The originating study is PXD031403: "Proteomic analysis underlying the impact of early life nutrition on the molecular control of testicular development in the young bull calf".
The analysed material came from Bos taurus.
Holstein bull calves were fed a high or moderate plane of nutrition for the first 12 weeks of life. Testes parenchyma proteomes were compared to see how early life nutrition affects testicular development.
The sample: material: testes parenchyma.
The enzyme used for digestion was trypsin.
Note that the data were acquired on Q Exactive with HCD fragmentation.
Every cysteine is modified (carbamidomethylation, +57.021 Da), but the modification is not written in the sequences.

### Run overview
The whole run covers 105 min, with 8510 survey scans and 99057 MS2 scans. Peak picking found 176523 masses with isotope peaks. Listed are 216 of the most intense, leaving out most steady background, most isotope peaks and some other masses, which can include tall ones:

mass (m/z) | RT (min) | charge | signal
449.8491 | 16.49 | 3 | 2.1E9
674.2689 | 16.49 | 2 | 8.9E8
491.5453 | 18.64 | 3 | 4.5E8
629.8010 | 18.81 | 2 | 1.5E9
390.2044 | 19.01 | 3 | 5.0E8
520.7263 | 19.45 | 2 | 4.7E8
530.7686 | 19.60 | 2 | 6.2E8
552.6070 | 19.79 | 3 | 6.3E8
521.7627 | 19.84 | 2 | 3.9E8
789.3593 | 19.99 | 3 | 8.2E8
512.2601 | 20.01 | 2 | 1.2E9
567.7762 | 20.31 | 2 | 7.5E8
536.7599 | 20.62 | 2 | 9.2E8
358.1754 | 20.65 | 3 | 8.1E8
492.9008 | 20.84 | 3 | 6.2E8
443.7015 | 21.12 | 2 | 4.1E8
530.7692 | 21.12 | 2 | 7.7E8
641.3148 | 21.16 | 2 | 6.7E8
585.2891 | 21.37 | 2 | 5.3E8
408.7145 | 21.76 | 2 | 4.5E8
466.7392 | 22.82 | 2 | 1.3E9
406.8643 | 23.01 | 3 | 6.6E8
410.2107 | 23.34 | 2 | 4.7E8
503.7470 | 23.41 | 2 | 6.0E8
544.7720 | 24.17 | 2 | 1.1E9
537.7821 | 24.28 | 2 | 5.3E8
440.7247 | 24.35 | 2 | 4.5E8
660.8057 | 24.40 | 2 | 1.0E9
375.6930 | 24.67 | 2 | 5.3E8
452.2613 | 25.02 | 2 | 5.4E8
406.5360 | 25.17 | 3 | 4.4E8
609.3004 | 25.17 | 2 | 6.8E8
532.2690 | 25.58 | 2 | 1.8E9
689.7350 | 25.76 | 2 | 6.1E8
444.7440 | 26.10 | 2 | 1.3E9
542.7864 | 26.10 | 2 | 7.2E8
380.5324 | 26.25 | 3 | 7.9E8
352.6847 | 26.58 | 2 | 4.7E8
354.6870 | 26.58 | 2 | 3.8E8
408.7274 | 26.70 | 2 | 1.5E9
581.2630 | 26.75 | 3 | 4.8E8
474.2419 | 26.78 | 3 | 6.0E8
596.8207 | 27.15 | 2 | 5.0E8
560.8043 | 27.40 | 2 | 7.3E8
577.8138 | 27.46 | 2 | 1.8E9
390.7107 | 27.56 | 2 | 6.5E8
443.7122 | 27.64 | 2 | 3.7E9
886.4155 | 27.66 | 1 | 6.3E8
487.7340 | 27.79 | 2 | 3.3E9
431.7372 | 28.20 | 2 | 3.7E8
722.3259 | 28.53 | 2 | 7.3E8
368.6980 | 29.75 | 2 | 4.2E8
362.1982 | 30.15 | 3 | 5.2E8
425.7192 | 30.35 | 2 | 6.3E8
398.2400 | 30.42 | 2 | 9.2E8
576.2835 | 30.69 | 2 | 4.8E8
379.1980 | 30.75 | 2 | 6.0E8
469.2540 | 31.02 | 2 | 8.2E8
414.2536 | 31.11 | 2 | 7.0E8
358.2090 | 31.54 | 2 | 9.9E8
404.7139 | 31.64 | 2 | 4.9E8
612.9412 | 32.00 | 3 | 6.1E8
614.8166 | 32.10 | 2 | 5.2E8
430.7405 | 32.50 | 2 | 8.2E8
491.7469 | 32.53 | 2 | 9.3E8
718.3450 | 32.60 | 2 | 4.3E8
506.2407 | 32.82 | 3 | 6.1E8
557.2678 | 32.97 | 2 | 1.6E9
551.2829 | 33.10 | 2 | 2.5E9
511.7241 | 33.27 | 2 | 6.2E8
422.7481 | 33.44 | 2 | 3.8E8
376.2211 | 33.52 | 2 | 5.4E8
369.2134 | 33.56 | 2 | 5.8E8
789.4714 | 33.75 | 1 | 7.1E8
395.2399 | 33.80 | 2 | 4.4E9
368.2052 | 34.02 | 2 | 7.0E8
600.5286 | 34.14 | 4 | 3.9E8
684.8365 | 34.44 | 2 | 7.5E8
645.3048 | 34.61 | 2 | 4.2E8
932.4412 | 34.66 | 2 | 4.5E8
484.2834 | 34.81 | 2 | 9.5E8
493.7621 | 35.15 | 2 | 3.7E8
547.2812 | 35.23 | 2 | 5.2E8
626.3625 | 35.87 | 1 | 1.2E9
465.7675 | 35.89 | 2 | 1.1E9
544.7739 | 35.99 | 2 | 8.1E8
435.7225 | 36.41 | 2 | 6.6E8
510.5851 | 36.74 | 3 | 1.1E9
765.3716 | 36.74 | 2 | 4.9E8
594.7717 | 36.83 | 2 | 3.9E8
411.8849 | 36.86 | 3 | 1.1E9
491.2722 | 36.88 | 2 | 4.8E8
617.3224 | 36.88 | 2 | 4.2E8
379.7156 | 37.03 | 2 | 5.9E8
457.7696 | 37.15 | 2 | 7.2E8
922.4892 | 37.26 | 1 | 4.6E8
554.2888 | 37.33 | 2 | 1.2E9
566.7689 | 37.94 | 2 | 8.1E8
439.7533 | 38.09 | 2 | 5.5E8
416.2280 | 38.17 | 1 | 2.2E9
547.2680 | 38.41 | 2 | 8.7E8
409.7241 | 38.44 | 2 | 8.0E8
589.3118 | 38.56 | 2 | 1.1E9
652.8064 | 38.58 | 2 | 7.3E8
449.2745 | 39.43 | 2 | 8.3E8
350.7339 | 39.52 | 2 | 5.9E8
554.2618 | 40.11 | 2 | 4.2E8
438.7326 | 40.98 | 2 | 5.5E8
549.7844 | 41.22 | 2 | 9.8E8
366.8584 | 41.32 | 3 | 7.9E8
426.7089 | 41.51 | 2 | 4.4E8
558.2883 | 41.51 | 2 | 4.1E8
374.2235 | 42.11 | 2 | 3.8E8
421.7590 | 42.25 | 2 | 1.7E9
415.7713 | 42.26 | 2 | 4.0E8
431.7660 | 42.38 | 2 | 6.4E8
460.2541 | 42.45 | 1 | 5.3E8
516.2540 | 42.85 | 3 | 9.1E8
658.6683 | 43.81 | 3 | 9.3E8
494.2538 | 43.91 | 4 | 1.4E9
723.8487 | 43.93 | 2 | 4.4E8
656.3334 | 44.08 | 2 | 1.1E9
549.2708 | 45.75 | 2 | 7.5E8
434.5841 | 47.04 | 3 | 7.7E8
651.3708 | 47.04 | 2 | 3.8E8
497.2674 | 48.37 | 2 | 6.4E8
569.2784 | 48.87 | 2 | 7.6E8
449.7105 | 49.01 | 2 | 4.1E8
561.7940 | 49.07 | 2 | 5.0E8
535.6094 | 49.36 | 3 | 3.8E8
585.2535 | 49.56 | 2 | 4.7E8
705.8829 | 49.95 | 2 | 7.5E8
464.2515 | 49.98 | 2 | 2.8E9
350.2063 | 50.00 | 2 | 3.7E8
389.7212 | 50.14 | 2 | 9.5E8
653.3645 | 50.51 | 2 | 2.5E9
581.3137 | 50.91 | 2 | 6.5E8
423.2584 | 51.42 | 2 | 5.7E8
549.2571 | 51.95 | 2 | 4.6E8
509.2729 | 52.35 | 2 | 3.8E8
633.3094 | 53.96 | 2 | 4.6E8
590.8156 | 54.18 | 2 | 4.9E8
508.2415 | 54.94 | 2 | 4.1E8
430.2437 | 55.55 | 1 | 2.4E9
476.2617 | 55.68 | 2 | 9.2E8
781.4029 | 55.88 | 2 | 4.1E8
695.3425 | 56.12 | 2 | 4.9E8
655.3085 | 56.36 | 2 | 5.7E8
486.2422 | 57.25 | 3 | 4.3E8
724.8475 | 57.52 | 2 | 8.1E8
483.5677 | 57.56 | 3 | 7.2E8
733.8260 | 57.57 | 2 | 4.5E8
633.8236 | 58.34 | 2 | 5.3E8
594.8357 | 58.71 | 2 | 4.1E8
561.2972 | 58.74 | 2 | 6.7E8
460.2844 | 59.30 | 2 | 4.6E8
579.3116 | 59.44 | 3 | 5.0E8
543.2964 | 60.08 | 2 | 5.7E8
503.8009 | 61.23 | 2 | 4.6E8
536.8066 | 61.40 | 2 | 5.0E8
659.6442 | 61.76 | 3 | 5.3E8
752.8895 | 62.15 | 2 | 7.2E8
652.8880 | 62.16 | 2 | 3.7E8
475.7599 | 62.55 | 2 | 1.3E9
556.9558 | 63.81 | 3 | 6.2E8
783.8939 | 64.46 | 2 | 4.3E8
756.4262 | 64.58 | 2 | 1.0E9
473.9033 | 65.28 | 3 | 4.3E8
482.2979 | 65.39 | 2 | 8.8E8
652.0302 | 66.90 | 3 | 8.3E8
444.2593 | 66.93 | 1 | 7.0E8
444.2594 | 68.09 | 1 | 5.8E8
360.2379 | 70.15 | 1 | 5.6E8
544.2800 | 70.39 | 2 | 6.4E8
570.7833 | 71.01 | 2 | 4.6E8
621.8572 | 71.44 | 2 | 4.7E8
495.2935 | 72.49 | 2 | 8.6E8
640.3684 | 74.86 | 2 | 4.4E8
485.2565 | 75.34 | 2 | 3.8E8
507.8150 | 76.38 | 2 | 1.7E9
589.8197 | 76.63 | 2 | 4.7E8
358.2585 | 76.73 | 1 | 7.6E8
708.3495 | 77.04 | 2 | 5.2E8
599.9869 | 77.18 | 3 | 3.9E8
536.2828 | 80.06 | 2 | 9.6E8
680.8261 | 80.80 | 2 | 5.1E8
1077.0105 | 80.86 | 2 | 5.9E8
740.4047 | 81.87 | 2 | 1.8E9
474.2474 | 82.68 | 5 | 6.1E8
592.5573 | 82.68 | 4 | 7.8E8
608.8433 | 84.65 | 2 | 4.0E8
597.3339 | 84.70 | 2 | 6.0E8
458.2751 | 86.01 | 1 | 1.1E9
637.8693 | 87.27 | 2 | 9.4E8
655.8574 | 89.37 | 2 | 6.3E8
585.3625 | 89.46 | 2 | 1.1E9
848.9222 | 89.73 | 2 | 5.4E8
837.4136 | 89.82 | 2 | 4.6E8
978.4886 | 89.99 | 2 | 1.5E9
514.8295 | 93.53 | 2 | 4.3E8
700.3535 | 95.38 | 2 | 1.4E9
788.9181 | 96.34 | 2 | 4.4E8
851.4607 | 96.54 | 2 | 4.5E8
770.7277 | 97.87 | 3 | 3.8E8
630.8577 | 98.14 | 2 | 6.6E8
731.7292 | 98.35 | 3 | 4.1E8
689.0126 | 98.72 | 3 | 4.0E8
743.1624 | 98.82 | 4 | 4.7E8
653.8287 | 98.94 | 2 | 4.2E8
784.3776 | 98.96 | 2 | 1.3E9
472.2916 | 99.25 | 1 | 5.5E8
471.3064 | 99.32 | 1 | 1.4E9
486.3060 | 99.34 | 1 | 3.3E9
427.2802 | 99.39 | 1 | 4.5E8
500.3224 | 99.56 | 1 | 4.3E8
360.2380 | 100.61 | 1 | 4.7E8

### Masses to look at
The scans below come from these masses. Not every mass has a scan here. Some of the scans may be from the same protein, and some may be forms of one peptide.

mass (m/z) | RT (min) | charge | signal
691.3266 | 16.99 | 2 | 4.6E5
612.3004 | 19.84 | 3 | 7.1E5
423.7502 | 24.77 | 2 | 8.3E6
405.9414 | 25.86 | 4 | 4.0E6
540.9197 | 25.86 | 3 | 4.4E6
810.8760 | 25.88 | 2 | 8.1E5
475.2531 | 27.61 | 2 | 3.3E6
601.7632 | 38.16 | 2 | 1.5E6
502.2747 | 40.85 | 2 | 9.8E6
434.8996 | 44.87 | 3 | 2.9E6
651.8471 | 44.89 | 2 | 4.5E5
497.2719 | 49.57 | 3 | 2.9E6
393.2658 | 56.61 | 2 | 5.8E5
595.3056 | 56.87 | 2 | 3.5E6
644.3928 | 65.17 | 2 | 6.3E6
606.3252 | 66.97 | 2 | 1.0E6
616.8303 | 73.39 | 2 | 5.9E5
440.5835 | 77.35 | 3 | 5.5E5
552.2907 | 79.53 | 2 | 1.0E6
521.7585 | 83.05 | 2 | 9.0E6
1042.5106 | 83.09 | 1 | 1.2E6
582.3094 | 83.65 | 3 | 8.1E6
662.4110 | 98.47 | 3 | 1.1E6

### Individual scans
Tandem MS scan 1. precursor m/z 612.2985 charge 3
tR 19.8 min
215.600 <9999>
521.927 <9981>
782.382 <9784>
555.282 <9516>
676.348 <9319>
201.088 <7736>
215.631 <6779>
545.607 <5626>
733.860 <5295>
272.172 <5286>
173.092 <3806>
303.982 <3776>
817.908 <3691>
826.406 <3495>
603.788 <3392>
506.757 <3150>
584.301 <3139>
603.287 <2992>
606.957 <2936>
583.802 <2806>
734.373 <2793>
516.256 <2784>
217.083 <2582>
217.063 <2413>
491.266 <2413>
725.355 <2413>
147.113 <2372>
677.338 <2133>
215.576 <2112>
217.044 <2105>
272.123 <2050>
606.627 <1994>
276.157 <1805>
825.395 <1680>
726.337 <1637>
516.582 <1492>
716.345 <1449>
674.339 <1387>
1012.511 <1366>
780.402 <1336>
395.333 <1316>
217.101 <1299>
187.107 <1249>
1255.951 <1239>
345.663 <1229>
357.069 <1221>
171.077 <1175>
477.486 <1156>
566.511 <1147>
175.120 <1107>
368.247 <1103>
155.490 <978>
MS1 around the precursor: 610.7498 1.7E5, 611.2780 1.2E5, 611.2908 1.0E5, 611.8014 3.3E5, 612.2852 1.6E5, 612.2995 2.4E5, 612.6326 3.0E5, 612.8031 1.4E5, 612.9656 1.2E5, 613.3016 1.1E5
First choice: AEAPDGQGQGPQAAREPR (prob. 90%)
From: Protein phosphatase 1 regulatory subunit (PPP1R12C, A0A3Q1LWP2)
Labelled peaks:
173.092 → a2
175.120 → y1
201.088 → b2
272.123 → b3
272.172 → y2
491.266 → y9^2
521.927 → y15^3
545.607 → y16^3
583.802 → y11^2
584.301 → y11^2 isotope
606.627 → precursor-17^3
606.957 → precursor-17^3 isotope
676.348 → y13^2
725.355 → y14-17^2
733.860 → y14^2
782.382 → y15^2
817.908 → y16^2

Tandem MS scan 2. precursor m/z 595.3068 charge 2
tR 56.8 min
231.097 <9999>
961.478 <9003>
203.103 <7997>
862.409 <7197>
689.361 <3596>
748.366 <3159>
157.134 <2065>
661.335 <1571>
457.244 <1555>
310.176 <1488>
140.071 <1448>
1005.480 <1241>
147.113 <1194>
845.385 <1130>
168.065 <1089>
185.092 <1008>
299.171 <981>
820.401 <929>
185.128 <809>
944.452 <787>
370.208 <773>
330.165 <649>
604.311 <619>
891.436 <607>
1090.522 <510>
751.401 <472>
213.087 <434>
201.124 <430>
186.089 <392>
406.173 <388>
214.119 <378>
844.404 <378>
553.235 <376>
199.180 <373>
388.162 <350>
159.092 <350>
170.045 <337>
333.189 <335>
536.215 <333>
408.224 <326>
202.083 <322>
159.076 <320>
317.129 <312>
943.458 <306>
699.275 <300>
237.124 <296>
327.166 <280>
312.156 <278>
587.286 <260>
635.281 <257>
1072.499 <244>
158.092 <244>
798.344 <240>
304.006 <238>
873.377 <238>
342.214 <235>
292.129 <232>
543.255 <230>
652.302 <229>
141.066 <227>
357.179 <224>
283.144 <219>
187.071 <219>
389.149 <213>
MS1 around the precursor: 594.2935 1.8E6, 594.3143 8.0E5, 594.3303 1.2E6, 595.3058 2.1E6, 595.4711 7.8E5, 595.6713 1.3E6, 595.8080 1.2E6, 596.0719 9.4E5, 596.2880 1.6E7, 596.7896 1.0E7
First choice: AINAMPTSAWK (prob. 99%)
From: Aminopeptidase B (AP-B, A2T1U6)
Labelled peaks:
147.113 → y1
157.134 → a2
159.092 → imm. W
185.128 → b2
299.171 → b3
333.189 → y2
342.214 → a4
370.208 → b4
689.361 → y6
820.401 → y7
891.436 → y8
1005.480 → y9

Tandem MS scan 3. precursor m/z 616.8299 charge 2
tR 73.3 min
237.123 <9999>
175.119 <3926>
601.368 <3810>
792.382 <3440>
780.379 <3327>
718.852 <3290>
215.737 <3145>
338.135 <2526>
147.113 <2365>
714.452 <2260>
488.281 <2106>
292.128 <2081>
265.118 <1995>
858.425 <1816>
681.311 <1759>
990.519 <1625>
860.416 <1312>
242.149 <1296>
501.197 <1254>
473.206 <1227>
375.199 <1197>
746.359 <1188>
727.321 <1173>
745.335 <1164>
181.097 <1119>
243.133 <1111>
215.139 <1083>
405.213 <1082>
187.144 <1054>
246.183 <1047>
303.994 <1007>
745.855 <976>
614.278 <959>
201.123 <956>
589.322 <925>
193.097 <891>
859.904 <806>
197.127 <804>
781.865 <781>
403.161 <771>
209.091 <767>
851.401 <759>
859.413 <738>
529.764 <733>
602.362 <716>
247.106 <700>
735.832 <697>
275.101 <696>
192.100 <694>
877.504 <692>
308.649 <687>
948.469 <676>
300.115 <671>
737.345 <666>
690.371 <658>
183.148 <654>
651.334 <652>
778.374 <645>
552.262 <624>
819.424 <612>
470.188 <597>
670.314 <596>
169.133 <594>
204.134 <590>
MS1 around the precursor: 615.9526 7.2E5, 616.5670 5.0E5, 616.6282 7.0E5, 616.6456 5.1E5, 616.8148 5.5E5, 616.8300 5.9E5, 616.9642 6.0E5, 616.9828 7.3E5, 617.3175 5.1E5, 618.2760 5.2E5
First choice: EPEYLLLAER (prob. 99%)
From: Double-stranded RNA-binding protein Staufen homolog 1 (STAU1, A0AAA9S8L6)
Labelled peaks:
175.119 → y1
209.091 → b2-18
338.135 → b3-18
375.199 → y3
488.281 → y4
501.197 → b4-18
601.368 → y5
614.278 → b5-18
714.452 → y6
Another precursor seems to contribute: VPPDIEEPLLEPENEK [z=3] - y1 147.113, b2 197.127, b6 651.334, y6 745.335, b7 780.379, y7 858.425, b9 990.519

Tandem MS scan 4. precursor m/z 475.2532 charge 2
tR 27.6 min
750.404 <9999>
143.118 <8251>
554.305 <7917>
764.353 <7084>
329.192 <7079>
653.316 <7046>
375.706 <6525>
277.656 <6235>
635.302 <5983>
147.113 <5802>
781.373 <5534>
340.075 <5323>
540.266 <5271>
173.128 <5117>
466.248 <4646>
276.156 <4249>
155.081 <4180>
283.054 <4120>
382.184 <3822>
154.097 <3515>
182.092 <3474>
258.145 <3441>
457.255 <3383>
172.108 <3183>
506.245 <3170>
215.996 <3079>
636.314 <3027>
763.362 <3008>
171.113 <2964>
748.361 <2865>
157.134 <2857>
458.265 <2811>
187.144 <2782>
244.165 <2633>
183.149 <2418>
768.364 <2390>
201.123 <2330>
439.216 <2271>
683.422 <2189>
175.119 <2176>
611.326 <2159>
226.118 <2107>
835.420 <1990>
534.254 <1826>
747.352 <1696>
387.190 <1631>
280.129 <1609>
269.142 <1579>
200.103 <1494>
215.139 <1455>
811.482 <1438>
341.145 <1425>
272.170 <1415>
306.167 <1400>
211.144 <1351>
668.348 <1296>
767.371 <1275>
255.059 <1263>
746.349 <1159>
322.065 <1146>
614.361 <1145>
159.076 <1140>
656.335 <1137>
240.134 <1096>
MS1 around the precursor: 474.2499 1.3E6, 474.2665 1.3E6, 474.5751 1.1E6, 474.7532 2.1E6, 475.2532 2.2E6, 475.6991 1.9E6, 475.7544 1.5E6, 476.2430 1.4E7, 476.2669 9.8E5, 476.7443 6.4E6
First choice: QAPLTYEK (prob. 99%)
From: AT-rich interaction domain 1A (ARID1A, A0A3Q1M2B9)
Labelled peaks:
147.113 → y1
172.108 → a2
182.092 → b2-18
200.103 → b2
258.145 → y2-18
276.156 → y2
280.129 → b3-17
375.706 → y6^2
439.216 → y3
466.248 → precursor-18^2
540.266 → y4
656.335 → b6-18
750.404 → y6

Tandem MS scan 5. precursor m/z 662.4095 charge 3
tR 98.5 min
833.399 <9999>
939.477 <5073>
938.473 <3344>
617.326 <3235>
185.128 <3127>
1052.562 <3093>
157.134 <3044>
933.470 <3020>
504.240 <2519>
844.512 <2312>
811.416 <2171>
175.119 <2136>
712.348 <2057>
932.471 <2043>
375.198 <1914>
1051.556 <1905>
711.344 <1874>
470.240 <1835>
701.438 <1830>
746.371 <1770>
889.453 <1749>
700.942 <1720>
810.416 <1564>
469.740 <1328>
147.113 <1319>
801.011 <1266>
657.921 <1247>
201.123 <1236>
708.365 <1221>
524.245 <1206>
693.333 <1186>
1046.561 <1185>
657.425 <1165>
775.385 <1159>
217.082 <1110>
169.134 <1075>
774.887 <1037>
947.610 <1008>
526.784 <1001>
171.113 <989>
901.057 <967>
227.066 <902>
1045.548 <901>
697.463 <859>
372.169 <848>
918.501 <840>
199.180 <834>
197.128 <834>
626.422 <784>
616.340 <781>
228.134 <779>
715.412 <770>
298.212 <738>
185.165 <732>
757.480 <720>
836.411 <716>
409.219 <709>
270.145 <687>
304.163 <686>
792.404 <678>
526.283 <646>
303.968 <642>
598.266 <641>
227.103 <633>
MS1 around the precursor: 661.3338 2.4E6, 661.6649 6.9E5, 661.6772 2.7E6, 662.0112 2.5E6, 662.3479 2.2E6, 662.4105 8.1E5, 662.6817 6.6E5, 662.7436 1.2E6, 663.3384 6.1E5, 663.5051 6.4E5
First choice: ALLSSLSGPVLLHAPVVAIK (prob. 90%)
From: L-amino-acid oxidase (IL4I1, F1N191)
Labelled peaks:
147.113 → y1
157.134 → a2
185.128 → b2
298.212 → b3
626.422 → y6
657.425 → y13^2
657.921 → y13^2 isotope
697.463 → y7
700.942 → y14^2
701.438 → y14^2 isotope
757.480 → y15^2
844.512 → y17^2
901.057 → y18^2
947.610 → y9
Another precursor seems to contribute: FSHPEIVQLVSELEAER [z=3] - y1 175.119, y2 304.163, b3 372.169, y3 375.198, y4 504.240, b5 598.266, y5 617.326, b6 711.344, y6 746.371, b7 810.416, y7 833.399, y8 932.471, b8 938.473, b9 1051.556

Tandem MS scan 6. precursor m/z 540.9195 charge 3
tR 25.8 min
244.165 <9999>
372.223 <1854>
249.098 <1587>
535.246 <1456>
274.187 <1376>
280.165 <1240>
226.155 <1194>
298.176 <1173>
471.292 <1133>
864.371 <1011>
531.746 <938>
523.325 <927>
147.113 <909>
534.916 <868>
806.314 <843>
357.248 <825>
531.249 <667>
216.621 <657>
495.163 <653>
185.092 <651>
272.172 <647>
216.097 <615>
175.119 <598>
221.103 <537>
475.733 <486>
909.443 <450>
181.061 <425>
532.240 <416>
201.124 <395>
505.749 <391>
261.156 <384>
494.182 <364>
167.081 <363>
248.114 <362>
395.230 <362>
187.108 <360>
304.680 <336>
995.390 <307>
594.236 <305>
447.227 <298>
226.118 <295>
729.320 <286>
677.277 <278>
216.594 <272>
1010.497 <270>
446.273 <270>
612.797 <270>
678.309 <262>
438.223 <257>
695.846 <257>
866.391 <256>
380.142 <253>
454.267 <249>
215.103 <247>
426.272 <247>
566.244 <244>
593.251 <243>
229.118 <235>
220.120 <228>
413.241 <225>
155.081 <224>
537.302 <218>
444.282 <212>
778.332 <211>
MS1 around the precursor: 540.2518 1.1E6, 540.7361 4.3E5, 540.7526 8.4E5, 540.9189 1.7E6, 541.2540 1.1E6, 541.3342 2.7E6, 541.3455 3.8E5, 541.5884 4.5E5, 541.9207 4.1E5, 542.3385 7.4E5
First choice: QHMDVTGEDHPLNK (prob. 99%)
From: Aminopeptidase B (AP-B, A2T1U6)
Labelled peaks:
147.113 → y1
248.114 → b2-18
249.098 → b2-17
261.156 → y2
304.680 → y5^2
380.142 → b3-17
454.267 → y4-17
471.292 → y4
494.182 → b4-18
495.163 → b4-17
505.749 → y9^2
534.916 → precursor-18^3
535.246 → precursor-17^3
593.251 → b5-18
594.236 → b5-17
612.797 → y11^2
909.443 → y8
995.390 → b9-18
1010.497 → y9

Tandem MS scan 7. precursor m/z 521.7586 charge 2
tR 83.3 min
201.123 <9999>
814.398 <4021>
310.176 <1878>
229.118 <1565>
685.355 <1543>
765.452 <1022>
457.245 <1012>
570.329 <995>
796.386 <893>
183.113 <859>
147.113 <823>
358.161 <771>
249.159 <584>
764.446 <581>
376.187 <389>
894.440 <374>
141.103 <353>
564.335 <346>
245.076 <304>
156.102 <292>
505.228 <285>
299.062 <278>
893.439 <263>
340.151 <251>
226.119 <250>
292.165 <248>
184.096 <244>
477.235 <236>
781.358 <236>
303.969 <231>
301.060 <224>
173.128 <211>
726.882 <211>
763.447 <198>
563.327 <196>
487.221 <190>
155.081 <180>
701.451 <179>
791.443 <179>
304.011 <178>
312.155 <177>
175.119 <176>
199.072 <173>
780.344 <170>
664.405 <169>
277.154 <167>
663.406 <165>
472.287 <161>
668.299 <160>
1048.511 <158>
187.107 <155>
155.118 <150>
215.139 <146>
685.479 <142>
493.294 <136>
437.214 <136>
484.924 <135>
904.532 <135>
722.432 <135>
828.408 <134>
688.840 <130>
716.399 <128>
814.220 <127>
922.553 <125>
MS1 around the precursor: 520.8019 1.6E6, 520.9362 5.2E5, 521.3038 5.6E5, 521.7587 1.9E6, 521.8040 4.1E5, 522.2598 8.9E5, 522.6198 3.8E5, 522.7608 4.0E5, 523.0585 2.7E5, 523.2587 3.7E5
First choice: DLEDLFYK (prob. 99%)
From: Serine/arginine-rich splicing factor 9 (SRSF9, A4FUC6)
Labelled peaks:
147.113 → y1
201.123 → a2
229.118 → b2
245.076 → int. ED
277.154 → y4-17^2
292.165 → y2-18
310.176 → y2
340.151 → b3-18
358.161 → b3
376.187 → int. DLF
457.245 → y3
505.228 → int. EDLF
570.329 → y4
685.355 → y5
796.386 → y6-18
814.398 → y6

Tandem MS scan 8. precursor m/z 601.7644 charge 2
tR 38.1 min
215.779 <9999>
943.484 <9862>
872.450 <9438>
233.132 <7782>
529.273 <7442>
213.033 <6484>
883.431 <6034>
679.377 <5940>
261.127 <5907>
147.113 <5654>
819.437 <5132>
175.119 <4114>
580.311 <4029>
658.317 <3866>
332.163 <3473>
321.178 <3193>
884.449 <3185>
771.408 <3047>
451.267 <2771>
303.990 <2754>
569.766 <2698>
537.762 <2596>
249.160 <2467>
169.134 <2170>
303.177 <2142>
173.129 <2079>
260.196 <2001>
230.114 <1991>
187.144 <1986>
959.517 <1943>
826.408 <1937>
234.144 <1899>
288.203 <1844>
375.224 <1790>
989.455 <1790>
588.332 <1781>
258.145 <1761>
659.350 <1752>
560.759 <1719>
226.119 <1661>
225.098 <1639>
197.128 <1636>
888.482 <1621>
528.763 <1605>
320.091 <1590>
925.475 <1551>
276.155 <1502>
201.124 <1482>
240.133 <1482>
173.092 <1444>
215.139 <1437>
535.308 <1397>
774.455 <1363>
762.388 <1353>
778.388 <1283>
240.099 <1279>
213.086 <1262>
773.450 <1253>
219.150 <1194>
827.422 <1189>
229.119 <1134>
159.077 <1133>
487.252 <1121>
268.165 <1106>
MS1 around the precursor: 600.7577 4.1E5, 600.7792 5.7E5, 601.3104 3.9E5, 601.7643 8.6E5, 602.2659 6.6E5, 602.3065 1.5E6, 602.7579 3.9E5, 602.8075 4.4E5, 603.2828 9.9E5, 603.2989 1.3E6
First choice: DGM(+15.99)GM(+15.99)VEYLR (prob. 99%)
From: Serine/arginine-rich splicing factor 9 (SRSF9, A4FUC6)
Labelled peaks:
175.119 → y1
288.203 → y2
320.091 → b3
451.267 → y3
569.766 → precursor-64^2
580.311 → y4
679.377 → y5
819.437 → y7-64
826.408 → y6
883.431 → y7
Another precursor seems to contribute: M(+15.99)LATLEPEQR [z=2] - b2 261.127, y2 303.177, b3 332.163, y4 529.273, y5 658.317, y7 872.450, y8 943.484

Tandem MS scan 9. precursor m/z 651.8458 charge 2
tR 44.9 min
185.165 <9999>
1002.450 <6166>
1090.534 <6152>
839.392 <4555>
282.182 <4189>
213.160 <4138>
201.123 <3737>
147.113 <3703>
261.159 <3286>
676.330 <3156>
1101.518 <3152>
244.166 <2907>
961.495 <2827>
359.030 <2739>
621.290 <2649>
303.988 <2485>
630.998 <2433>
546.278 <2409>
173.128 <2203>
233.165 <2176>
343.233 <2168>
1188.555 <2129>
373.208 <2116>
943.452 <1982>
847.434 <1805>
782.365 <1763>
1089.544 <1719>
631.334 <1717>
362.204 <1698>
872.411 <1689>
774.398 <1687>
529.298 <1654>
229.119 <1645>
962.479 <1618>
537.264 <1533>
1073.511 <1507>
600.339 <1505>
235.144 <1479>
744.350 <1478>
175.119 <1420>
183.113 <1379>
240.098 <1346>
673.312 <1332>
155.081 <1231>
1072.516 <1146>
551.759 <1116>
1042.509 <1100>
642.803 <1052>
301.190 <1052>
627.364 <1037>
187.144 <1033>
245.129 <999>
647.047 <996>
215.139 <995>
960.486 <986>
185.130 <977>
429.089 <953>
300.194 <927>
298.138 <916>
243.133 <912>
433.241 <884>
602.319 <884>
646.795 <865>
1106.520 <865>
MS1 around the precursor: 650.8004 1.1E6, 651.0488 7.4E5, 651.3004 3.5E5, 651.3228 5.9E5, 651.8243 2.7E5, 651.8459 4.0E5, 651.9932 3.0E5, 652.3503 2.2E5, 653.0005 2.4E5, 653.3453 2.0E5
First choice: VIENGYFHPVK (prob. 99%)
From: Coagulation factor XIII B chain (F13B, Q2TBQ1)
Labelled peaks:
147.113 → y1
185.165 → a2
213.160 → b2
343.233 → y3
537.264 → y9-17^2
602.319 → y10^2
627.364 → y5
676.330 → b6
961.495 → y8
1072.516 → y9-18
1073.511 → y9-17
1090.534 → y9
Another precursor seems to contribute: ISVYYNEATGGK [z=2] - b2 201.123, y3 261.159, b3 300.194, y4 362.204, y5 433.241, y8 839.392, y9 1002.450, y10 1101.518, y11 1188.555

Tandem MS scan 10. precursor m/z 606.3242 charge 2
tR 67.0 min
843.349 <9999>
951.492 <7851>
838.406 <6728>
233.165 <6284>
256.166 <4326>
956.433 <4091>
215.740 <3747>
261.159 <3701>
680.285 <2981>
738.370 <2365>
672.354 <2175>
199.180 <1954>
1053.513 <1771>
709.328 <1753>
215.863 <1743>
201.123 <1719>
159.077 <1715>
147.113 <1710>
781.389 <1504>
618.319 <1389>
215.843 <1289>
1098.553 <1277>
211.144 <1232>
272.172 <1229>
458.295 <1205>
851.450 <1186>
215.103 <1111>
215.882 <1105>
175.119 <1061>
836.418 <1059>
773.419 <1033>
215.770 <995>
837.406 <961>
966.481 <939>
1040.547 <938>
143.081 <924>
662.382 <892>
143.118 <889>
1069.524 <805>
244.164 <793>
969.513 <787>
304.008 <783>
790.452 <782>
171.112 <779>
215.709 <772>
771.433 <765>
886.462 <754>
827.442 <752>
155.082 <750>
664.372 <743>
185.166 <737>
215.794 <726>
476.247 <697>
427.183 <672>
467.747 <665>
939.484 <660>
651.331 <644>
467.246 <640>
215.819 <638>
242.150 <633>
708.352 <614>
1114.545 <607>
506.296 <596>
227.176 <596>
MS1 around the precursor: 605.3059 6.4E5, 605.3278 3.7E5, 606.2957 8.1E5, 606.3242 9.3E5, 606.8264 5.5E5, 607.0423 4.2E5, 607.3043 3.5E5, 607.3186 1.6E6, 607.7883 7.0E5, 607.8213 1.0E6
First choice: IFLGYNEISR (prob. 99%)
From: Osteomodulin (OMD, G3X6Y4)
Labelled peaks:
175.119 → y1
233.165 → a2
261.159 → b2
467.246 → y8-18^2
467.747 → y8-18^2 isotope
476.247 → y8^2
618.319 → y5
781.389 → y6
837.406 → b7
838.406 → y7
951.492 → y8
1098.553 → y9

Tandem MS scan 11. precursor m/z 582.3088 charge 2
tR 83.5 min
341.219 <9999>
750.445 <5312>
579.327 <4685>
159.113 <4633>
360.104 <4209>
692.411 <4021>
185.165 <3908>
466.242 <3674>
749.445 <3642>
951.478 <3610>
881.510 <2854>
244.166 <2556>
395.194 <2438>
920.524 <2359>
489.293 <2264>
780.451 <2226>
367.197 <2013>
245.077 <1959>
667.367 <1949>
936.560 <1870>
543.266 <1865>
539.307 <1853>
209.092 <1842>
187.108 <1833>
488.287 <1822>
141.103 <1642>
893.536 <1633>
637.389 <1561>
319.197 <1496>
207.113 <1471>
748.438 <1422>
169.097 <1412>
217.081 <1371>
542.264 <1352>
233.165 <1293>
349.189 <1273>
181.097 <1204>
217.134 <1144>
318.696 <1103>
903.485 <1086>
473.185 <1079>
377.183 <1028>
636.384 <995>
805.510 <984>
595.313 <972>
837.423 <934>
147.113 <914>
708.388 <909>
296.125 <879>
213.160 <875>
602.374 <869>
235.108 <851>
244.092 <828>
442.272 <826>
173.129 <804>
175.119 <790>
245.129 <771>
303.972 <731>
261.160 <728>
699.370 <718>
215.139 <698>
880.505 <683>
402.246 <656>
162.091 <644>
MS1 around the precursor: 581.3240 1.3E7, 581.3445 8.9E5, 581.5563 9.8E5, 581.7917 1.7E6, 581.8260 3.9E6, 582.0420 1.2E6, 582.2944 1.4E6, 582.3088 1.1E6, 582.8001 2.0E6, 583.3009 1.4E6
First choice: unidentified

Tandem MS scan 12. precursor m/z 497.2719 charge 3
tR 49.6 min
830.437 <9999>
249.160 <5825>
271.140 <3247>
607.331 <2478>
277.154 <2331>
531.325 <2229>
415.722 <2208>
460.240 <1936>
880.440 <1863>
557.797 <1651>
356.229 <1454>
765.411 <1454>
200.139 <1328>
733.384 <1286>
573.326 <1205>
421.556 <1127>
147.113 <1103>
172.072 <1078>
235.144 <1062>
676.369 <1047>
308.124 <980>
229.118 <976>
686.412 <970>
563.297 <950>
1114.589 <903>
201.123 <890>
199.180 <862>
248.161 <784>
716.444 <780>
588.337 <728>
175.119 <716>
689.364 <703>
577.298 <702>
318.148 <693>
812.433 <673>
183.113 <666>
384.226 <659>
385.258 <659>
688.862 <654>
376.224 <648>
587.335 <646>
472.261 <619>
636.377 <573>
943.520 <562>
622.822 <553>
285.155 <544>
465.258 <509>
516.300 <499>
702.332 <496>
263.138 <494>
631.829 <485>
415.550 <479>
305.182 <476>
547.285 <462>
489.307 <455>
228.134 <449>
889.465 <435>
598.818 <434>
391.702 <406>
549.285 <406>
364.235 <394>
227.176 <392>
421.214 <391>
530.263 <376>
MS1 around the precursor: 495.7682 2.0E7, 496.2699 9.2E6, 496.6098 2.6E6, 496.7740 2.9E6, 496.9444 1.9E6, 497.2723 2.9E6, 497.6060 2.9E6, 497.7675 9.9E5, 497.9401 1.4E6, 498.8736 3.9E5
First choice: IYVGNLPSDVREK (prob. 99%)
From: Serine/arginine-rich splicing factor 9 (SRSF9, A4FUC6)
Labelled peaks:
147.113 → y1
172.072 → int. GN
200.139 → int. NL-28
228.134 → int. NL
235.144 → int. YV-28
249.160 → a2
263.138 → int. YV
271.140 → int. VGN
277.154 → b2
285.155 → int. GNL
376.224 → b3
384.226 → int. VGNL
415.722 → y7^2
472.261 → y8^2
530.263 → b5-17
531.325 → y4
547.285 → b5
549.285 → y10-17^2
557.797 → y10^2
607.331 → y11^2
688.862 → y12^2
689.364 → y12^2 isotope
733.384 → y6
812.433 → y7-18
830.437 → y7
943.520 → y8
1114.589 → y10
Another precursor seems to contribute: SGYLLPDTK [z=2] - y2 248.161, b3 308.124, y4 460.240, y5 573.326, y6 686.412

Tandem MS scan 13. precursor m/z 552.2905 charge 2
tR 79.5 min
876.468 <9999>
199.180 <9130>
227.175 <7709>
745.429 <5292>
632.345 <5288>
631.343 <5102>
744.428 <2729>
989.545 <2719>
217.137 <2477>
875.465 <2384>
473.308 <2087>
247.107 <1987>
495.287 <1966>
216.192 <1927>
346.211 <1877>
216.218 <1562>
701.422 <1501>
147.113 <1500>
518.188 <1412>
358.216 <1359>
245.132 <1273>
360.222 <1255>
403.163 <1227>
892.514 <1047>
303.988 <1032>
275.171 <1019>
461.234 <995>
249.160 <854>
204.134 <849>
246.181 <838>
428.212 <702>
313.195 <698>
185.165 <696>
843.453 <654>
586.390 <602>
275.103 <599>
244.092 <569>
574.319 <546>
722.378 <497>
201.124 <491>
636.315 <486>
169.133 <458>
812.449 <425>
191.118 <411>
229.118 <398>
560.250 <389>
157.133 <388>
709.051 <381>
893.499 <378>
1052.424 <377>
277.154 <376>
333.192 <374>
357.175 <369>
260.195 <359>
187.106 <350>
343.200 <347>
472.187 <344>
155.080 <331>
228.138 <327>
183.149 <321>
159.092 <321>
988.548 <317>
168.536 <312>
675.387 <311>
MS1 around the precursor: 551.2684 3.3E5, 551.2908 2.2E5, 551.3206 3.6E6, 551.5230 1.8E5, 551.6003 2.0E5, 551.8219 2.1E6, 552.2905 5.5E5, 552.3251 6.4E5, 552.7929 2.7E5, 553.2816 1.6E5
First choice: DICELVINK (prob. 65%)
From: Microtubule-associated protein 10 (MAP10, A3KMW7), if the peptide is right
Labelled peaks:
147.113 → y1
201.124 → a2
229.118 → b2
358.216 → y6^2
473.308 → y4
518.188 → b4
586.390 → y5
875.465 → y7
988.548 → y8
Another precursor seems to contribute: ILMLGLDAAGK [z=2] - y2 204.134, b2 227.175, y3 275.171, y5 461.234, y6 574.319, y7 631.343, y8 744.428

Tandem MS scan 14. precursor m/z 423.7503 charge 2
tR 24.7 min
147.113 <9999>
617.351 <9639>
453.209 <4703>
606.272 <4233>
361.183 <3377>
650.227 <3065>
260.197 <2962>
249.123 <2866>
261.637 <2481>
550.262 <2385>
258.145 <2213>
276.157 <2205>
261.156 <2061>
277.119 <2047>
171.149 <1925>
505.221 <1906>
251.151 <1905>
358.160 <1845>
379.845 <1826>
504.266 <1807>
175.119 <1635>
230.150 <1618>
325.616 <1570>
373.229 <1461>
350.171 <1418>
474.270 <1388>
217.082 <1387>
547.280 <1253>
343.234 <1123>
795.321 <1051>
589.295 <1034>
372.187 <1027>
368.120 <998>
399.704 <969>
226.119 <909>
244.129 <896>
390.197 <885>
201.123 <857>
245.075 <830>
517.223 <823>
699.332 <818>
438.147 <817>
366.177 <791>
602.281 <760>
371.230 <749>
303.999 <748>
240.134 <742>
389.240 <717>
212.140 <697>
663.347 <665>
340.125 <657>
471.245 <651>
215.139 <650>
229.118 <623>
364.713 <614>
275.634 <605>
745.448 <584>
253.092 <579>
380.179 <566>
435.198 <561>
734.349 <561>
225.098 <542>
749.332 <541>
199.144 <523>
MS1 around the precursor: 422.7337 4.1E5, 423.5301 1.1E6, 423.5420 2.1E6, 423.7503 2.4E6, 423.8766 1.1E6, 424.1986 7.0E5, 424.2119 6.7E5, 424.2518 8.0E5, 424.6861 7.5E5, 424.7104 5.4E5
First choice: TKLDELK (prob. 90%)
Labelled peaks:
147.113 → y1
212.140 → b2-18
230.150 → b2
260.197 → y2
343.234 → b3
358.160 → int. LDE
364.713 → y6-17^2
371.230 → y3-18
373.229 → y6^2
389.240 → y3
471.245 → int. LDEL
504.266 → y4
617.351 → y5
745.448 → y6

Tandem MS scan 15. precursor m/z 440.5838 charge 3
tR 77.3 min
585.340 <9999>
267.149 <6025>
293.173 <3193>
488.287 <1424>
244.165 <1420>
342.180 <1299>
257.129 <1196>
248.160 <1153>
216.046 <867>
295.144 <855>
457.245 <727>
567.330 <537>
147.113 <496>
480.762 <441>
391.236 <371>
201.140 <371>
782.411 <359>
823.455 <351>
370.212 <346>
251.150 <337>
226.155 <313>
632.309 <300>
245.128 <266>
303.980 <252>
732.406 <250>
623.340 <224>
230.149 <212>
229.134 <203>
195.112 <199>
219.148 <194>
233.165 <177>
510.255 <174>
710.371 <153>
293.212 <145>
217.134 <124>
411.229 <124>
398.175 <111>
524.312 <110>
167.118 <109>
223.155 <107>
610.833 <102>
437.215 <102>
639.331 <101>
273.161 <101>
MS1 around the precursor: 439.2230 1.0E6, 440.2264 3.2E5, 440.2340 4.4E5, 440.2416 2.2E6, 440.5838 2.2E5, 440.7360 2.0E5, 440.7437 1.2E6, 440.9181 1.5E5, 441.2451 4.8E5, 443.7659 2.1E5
First choice: VFLHLADIYTK (prob. 90%)
From: Protein RRP5 homolog (PDCD11, G5E5C4)
Labelled peaks:
147.113 → y1
219.148 → a2
229.134 → b2-18
230.149 → y2-18
248.160 → y2
480.762 → y8^2
524.312 → y4
610.833 → y10^2
639.331 → y5
710.371 → y6
823.455 → y7
Another precursor seems to contribute: FFPPFPK [z=2] - y2 244.165, b2 295.144, y3 391.236, y4 488.287, y5 585.340, y6 732.406

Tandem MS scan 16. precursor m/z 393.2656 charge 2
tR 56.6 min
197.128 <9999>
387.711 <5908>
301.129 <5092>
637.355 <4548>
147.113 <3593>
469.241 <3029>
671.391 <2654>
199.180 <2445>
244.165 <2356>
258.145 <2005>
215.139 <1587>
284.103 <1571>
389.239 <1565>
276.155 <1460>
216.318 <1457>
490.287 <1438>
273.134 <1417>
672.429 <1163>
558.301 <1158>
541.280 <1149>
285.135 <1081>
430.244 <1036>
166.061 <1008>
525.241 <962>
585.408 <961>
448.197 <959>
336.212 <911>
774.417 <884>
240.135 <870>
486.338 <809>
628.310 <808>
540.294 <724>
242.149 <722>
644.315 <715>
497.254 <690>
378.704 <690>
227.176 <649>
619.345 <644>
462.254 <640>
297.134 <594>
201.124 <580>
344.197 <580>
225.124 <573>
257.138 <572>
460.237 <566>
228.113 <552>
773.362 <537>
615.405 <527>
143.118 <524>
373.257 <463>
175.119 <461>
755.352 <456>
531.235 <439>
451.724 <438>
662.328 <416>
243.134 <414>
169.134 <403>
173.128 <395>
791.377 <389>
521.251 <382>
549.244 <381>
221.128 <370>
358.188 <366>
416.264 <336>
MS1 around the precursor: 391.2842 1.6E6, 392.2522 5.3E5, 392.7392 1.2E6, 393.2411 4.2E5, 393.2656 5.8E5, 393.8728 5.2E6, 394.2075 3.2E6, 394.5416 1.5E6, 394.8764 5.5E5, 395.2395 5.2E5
First choice: LSVIVVR (prob. 90%)
From: Piwi like RNA-mediated silencing 4 (PIWIL4, A0AAA9SK90)
Labelled peaks:
173.128 → a2
175.119 → y1
201.124 → b2
373.257 → y3
486.338 → y4
585.408 → y5
672.429 → y6
Another precursor seems to contribute: EIYHFTLEK [z=3] - y1 147.113, b2 243.134, y2 276.155, y3 389.239, y4 490.287, y5 637.355, y6 774.417, b6 791.377

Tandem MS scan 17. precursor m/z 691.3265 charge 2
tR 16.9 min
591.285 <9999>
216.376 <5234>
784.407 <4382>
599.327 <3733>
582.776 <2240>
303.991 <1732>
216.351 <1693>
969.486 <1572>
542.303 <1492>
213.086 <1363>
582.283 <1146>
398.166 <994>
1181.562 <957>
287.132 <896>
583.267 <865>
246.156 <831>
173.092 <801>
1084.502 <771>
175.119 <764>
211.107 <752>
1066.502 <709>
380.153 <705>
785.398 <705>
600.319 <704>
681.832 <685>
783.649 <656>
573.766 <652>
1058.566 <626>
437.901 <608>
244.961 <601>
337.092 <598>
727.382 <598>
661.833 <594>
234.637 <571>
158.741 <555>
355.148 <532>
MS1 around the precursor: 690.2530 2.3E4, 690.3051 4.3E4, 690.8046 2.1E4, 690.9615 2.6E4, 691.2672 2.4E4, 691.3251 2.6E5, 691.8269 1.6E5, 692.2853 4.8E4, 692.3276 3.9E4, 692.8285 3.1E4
First choice: EAPDGQGQGPQAAR (prob. 99%)
From: Protein phosphatase 1 regulatory subunit (PPP1R12C, A0A3Q1LWP2)
Labelled peaks:
173.092 → a2
175.119 → y1
213.086 → int. PD
246.156 → y2
398.166 → int. PDGQ
542.303 → y5
582.283 → y12-18^2
582.776 → y12-17^2
591.285 → y12^2
599.327 → y6
727.382 → y7
784.407 → y8
969.486 → y10
1066.502 → y11-18
1084.502 → y11
1181.562 → y12

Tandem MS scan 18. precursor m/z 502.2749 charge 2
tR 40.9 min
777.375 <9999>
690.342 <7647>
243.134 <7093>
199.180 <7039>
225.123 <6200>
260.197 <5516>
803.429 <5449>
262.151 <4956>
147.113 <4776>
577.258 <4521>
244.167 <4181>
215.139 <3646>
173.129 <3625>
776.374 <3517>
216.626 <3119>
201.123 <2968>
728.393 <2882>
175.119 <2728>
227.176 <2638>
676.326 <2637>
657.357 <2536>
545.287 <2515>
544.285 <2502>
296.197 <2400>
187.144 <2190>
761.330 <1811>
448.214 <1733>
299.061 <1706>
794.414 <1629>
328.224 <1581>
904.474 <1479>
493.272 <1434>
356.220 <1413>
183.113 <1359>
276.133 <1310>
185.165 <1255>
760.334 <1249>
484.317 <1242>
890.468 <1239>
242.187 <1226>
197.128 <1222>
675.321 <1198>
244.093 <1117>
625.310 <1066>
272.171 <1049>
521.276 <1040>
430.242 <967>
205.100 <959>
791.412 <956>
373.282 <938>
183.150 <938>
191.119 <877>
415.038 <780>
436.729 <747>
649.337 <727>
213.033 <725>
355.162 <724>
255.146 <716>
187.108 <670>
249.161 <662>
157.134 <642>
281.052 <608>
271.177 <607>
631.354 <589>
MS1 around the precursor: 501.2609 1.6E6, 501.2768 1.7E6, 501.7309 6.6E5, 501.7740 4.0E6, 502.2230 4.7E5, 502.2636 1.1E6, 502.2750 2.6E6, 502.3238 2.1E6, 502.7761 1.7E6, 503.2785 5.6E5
First choice: VTILEADSR (prob. 99%)
From: L-amino-acid oxidase (IL4I1, F1N191)
Labelled peaks:
173.129 → a2
175.119 → y1
183.113 → b2-18
201.123 → b2
262.151 → y2
296.197 → b3-18
328.224 → int. TIL
356.220 → int. ILE
448.214 → y4
493.272 → precursor-18^2
577.258 → y5
690.342 → y6
803.429 → y7
904.474 → y8

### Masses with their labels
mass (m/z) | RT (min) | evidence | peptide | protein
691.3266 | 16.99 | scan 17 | EAPDGQGQGPQAAR | PPP1R12C
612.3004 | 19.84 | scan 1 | AEAPDGQGQGPQAAREPR | PPP1R12C
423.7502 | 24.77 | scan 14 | TKLDELK | -
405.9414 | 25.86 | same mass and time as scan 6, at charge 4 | QHMDVTGEDHPLNK | AP-B
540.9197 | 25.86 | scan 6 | QHMDVTGEDHPLNK | AP-B
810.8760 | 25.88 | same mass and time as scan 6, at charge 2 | QHMDVTGEDHPLNK | AP-B
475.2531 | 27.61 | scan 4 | QAPLTYEK | ARID1A
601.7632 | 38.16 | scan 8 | DGM(+15.99)GM(+15.99)VEYLR | SRSF9
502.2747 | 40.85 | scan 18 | VTILEADSR | IL4I1
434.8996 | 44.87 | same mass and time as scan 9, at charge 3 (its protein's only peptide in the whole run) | VIENGYFHPVK | F13B (rests on one peptide)
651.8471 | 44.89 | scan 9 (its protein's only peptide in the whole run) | VIENGYFHPVK | F13B (rests on one peptide)
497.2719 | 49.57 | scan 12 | IYVGNLPSDVREK | SRSF9
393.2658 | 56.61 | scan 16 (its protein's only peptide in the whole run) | LSVIVVR | PIWIL4 (rests on one peptide)
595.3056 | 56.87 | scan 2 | AINAMPTSAWK | AP-B
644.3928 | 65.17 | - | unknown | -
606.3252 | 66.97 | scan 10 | IFLGYNEISR | OMD
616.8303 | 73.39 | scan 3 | EPEYLLLAER | STAU1
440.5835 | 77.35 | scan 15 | VFLHLADIYTK | PDCD11
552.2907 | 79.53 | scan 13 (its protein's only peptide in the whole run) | DICELVINK (uncertain) | MAP10, if the peptide is right (rests on one peptide)
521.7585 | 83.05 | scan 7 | DLEDLFYK | SRSF9
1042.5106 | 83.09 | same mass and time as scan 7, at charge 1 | DLEDLFYK | SRSF9
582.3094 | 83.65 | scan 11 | unknown | -
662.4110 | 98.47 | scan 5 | ALLSSLSGPVLLHAPVVAIK | IL4I1

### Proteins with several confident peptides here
- Scans 1 and 17: 2 peptides of Protein phosphatase 1 regulatory subunit (PPP1R12C, A0A3Q1LWP2). These scans cover residues 610-627 of its 782 residues.
- Scans 2 and 6: 2 peptides of Aminopeptidase B (AP-B, A2T1U6). These scans cover residues 379-392 and 519-529 of its 648 residues.
- Scans 5 and 18: 2 peptides of L-amino-acid oxidase (IL4I1, F1N191). These scans cover residues 96-104 and 283-302 of its 589 residues.
- Scans 7, 8 and 12: 3 peptides of Serine/arginine-rich splicing factor 9 (SRSF9, A4FUC6). These scans cover residues 16-36 and 145-154 of its 221 residues.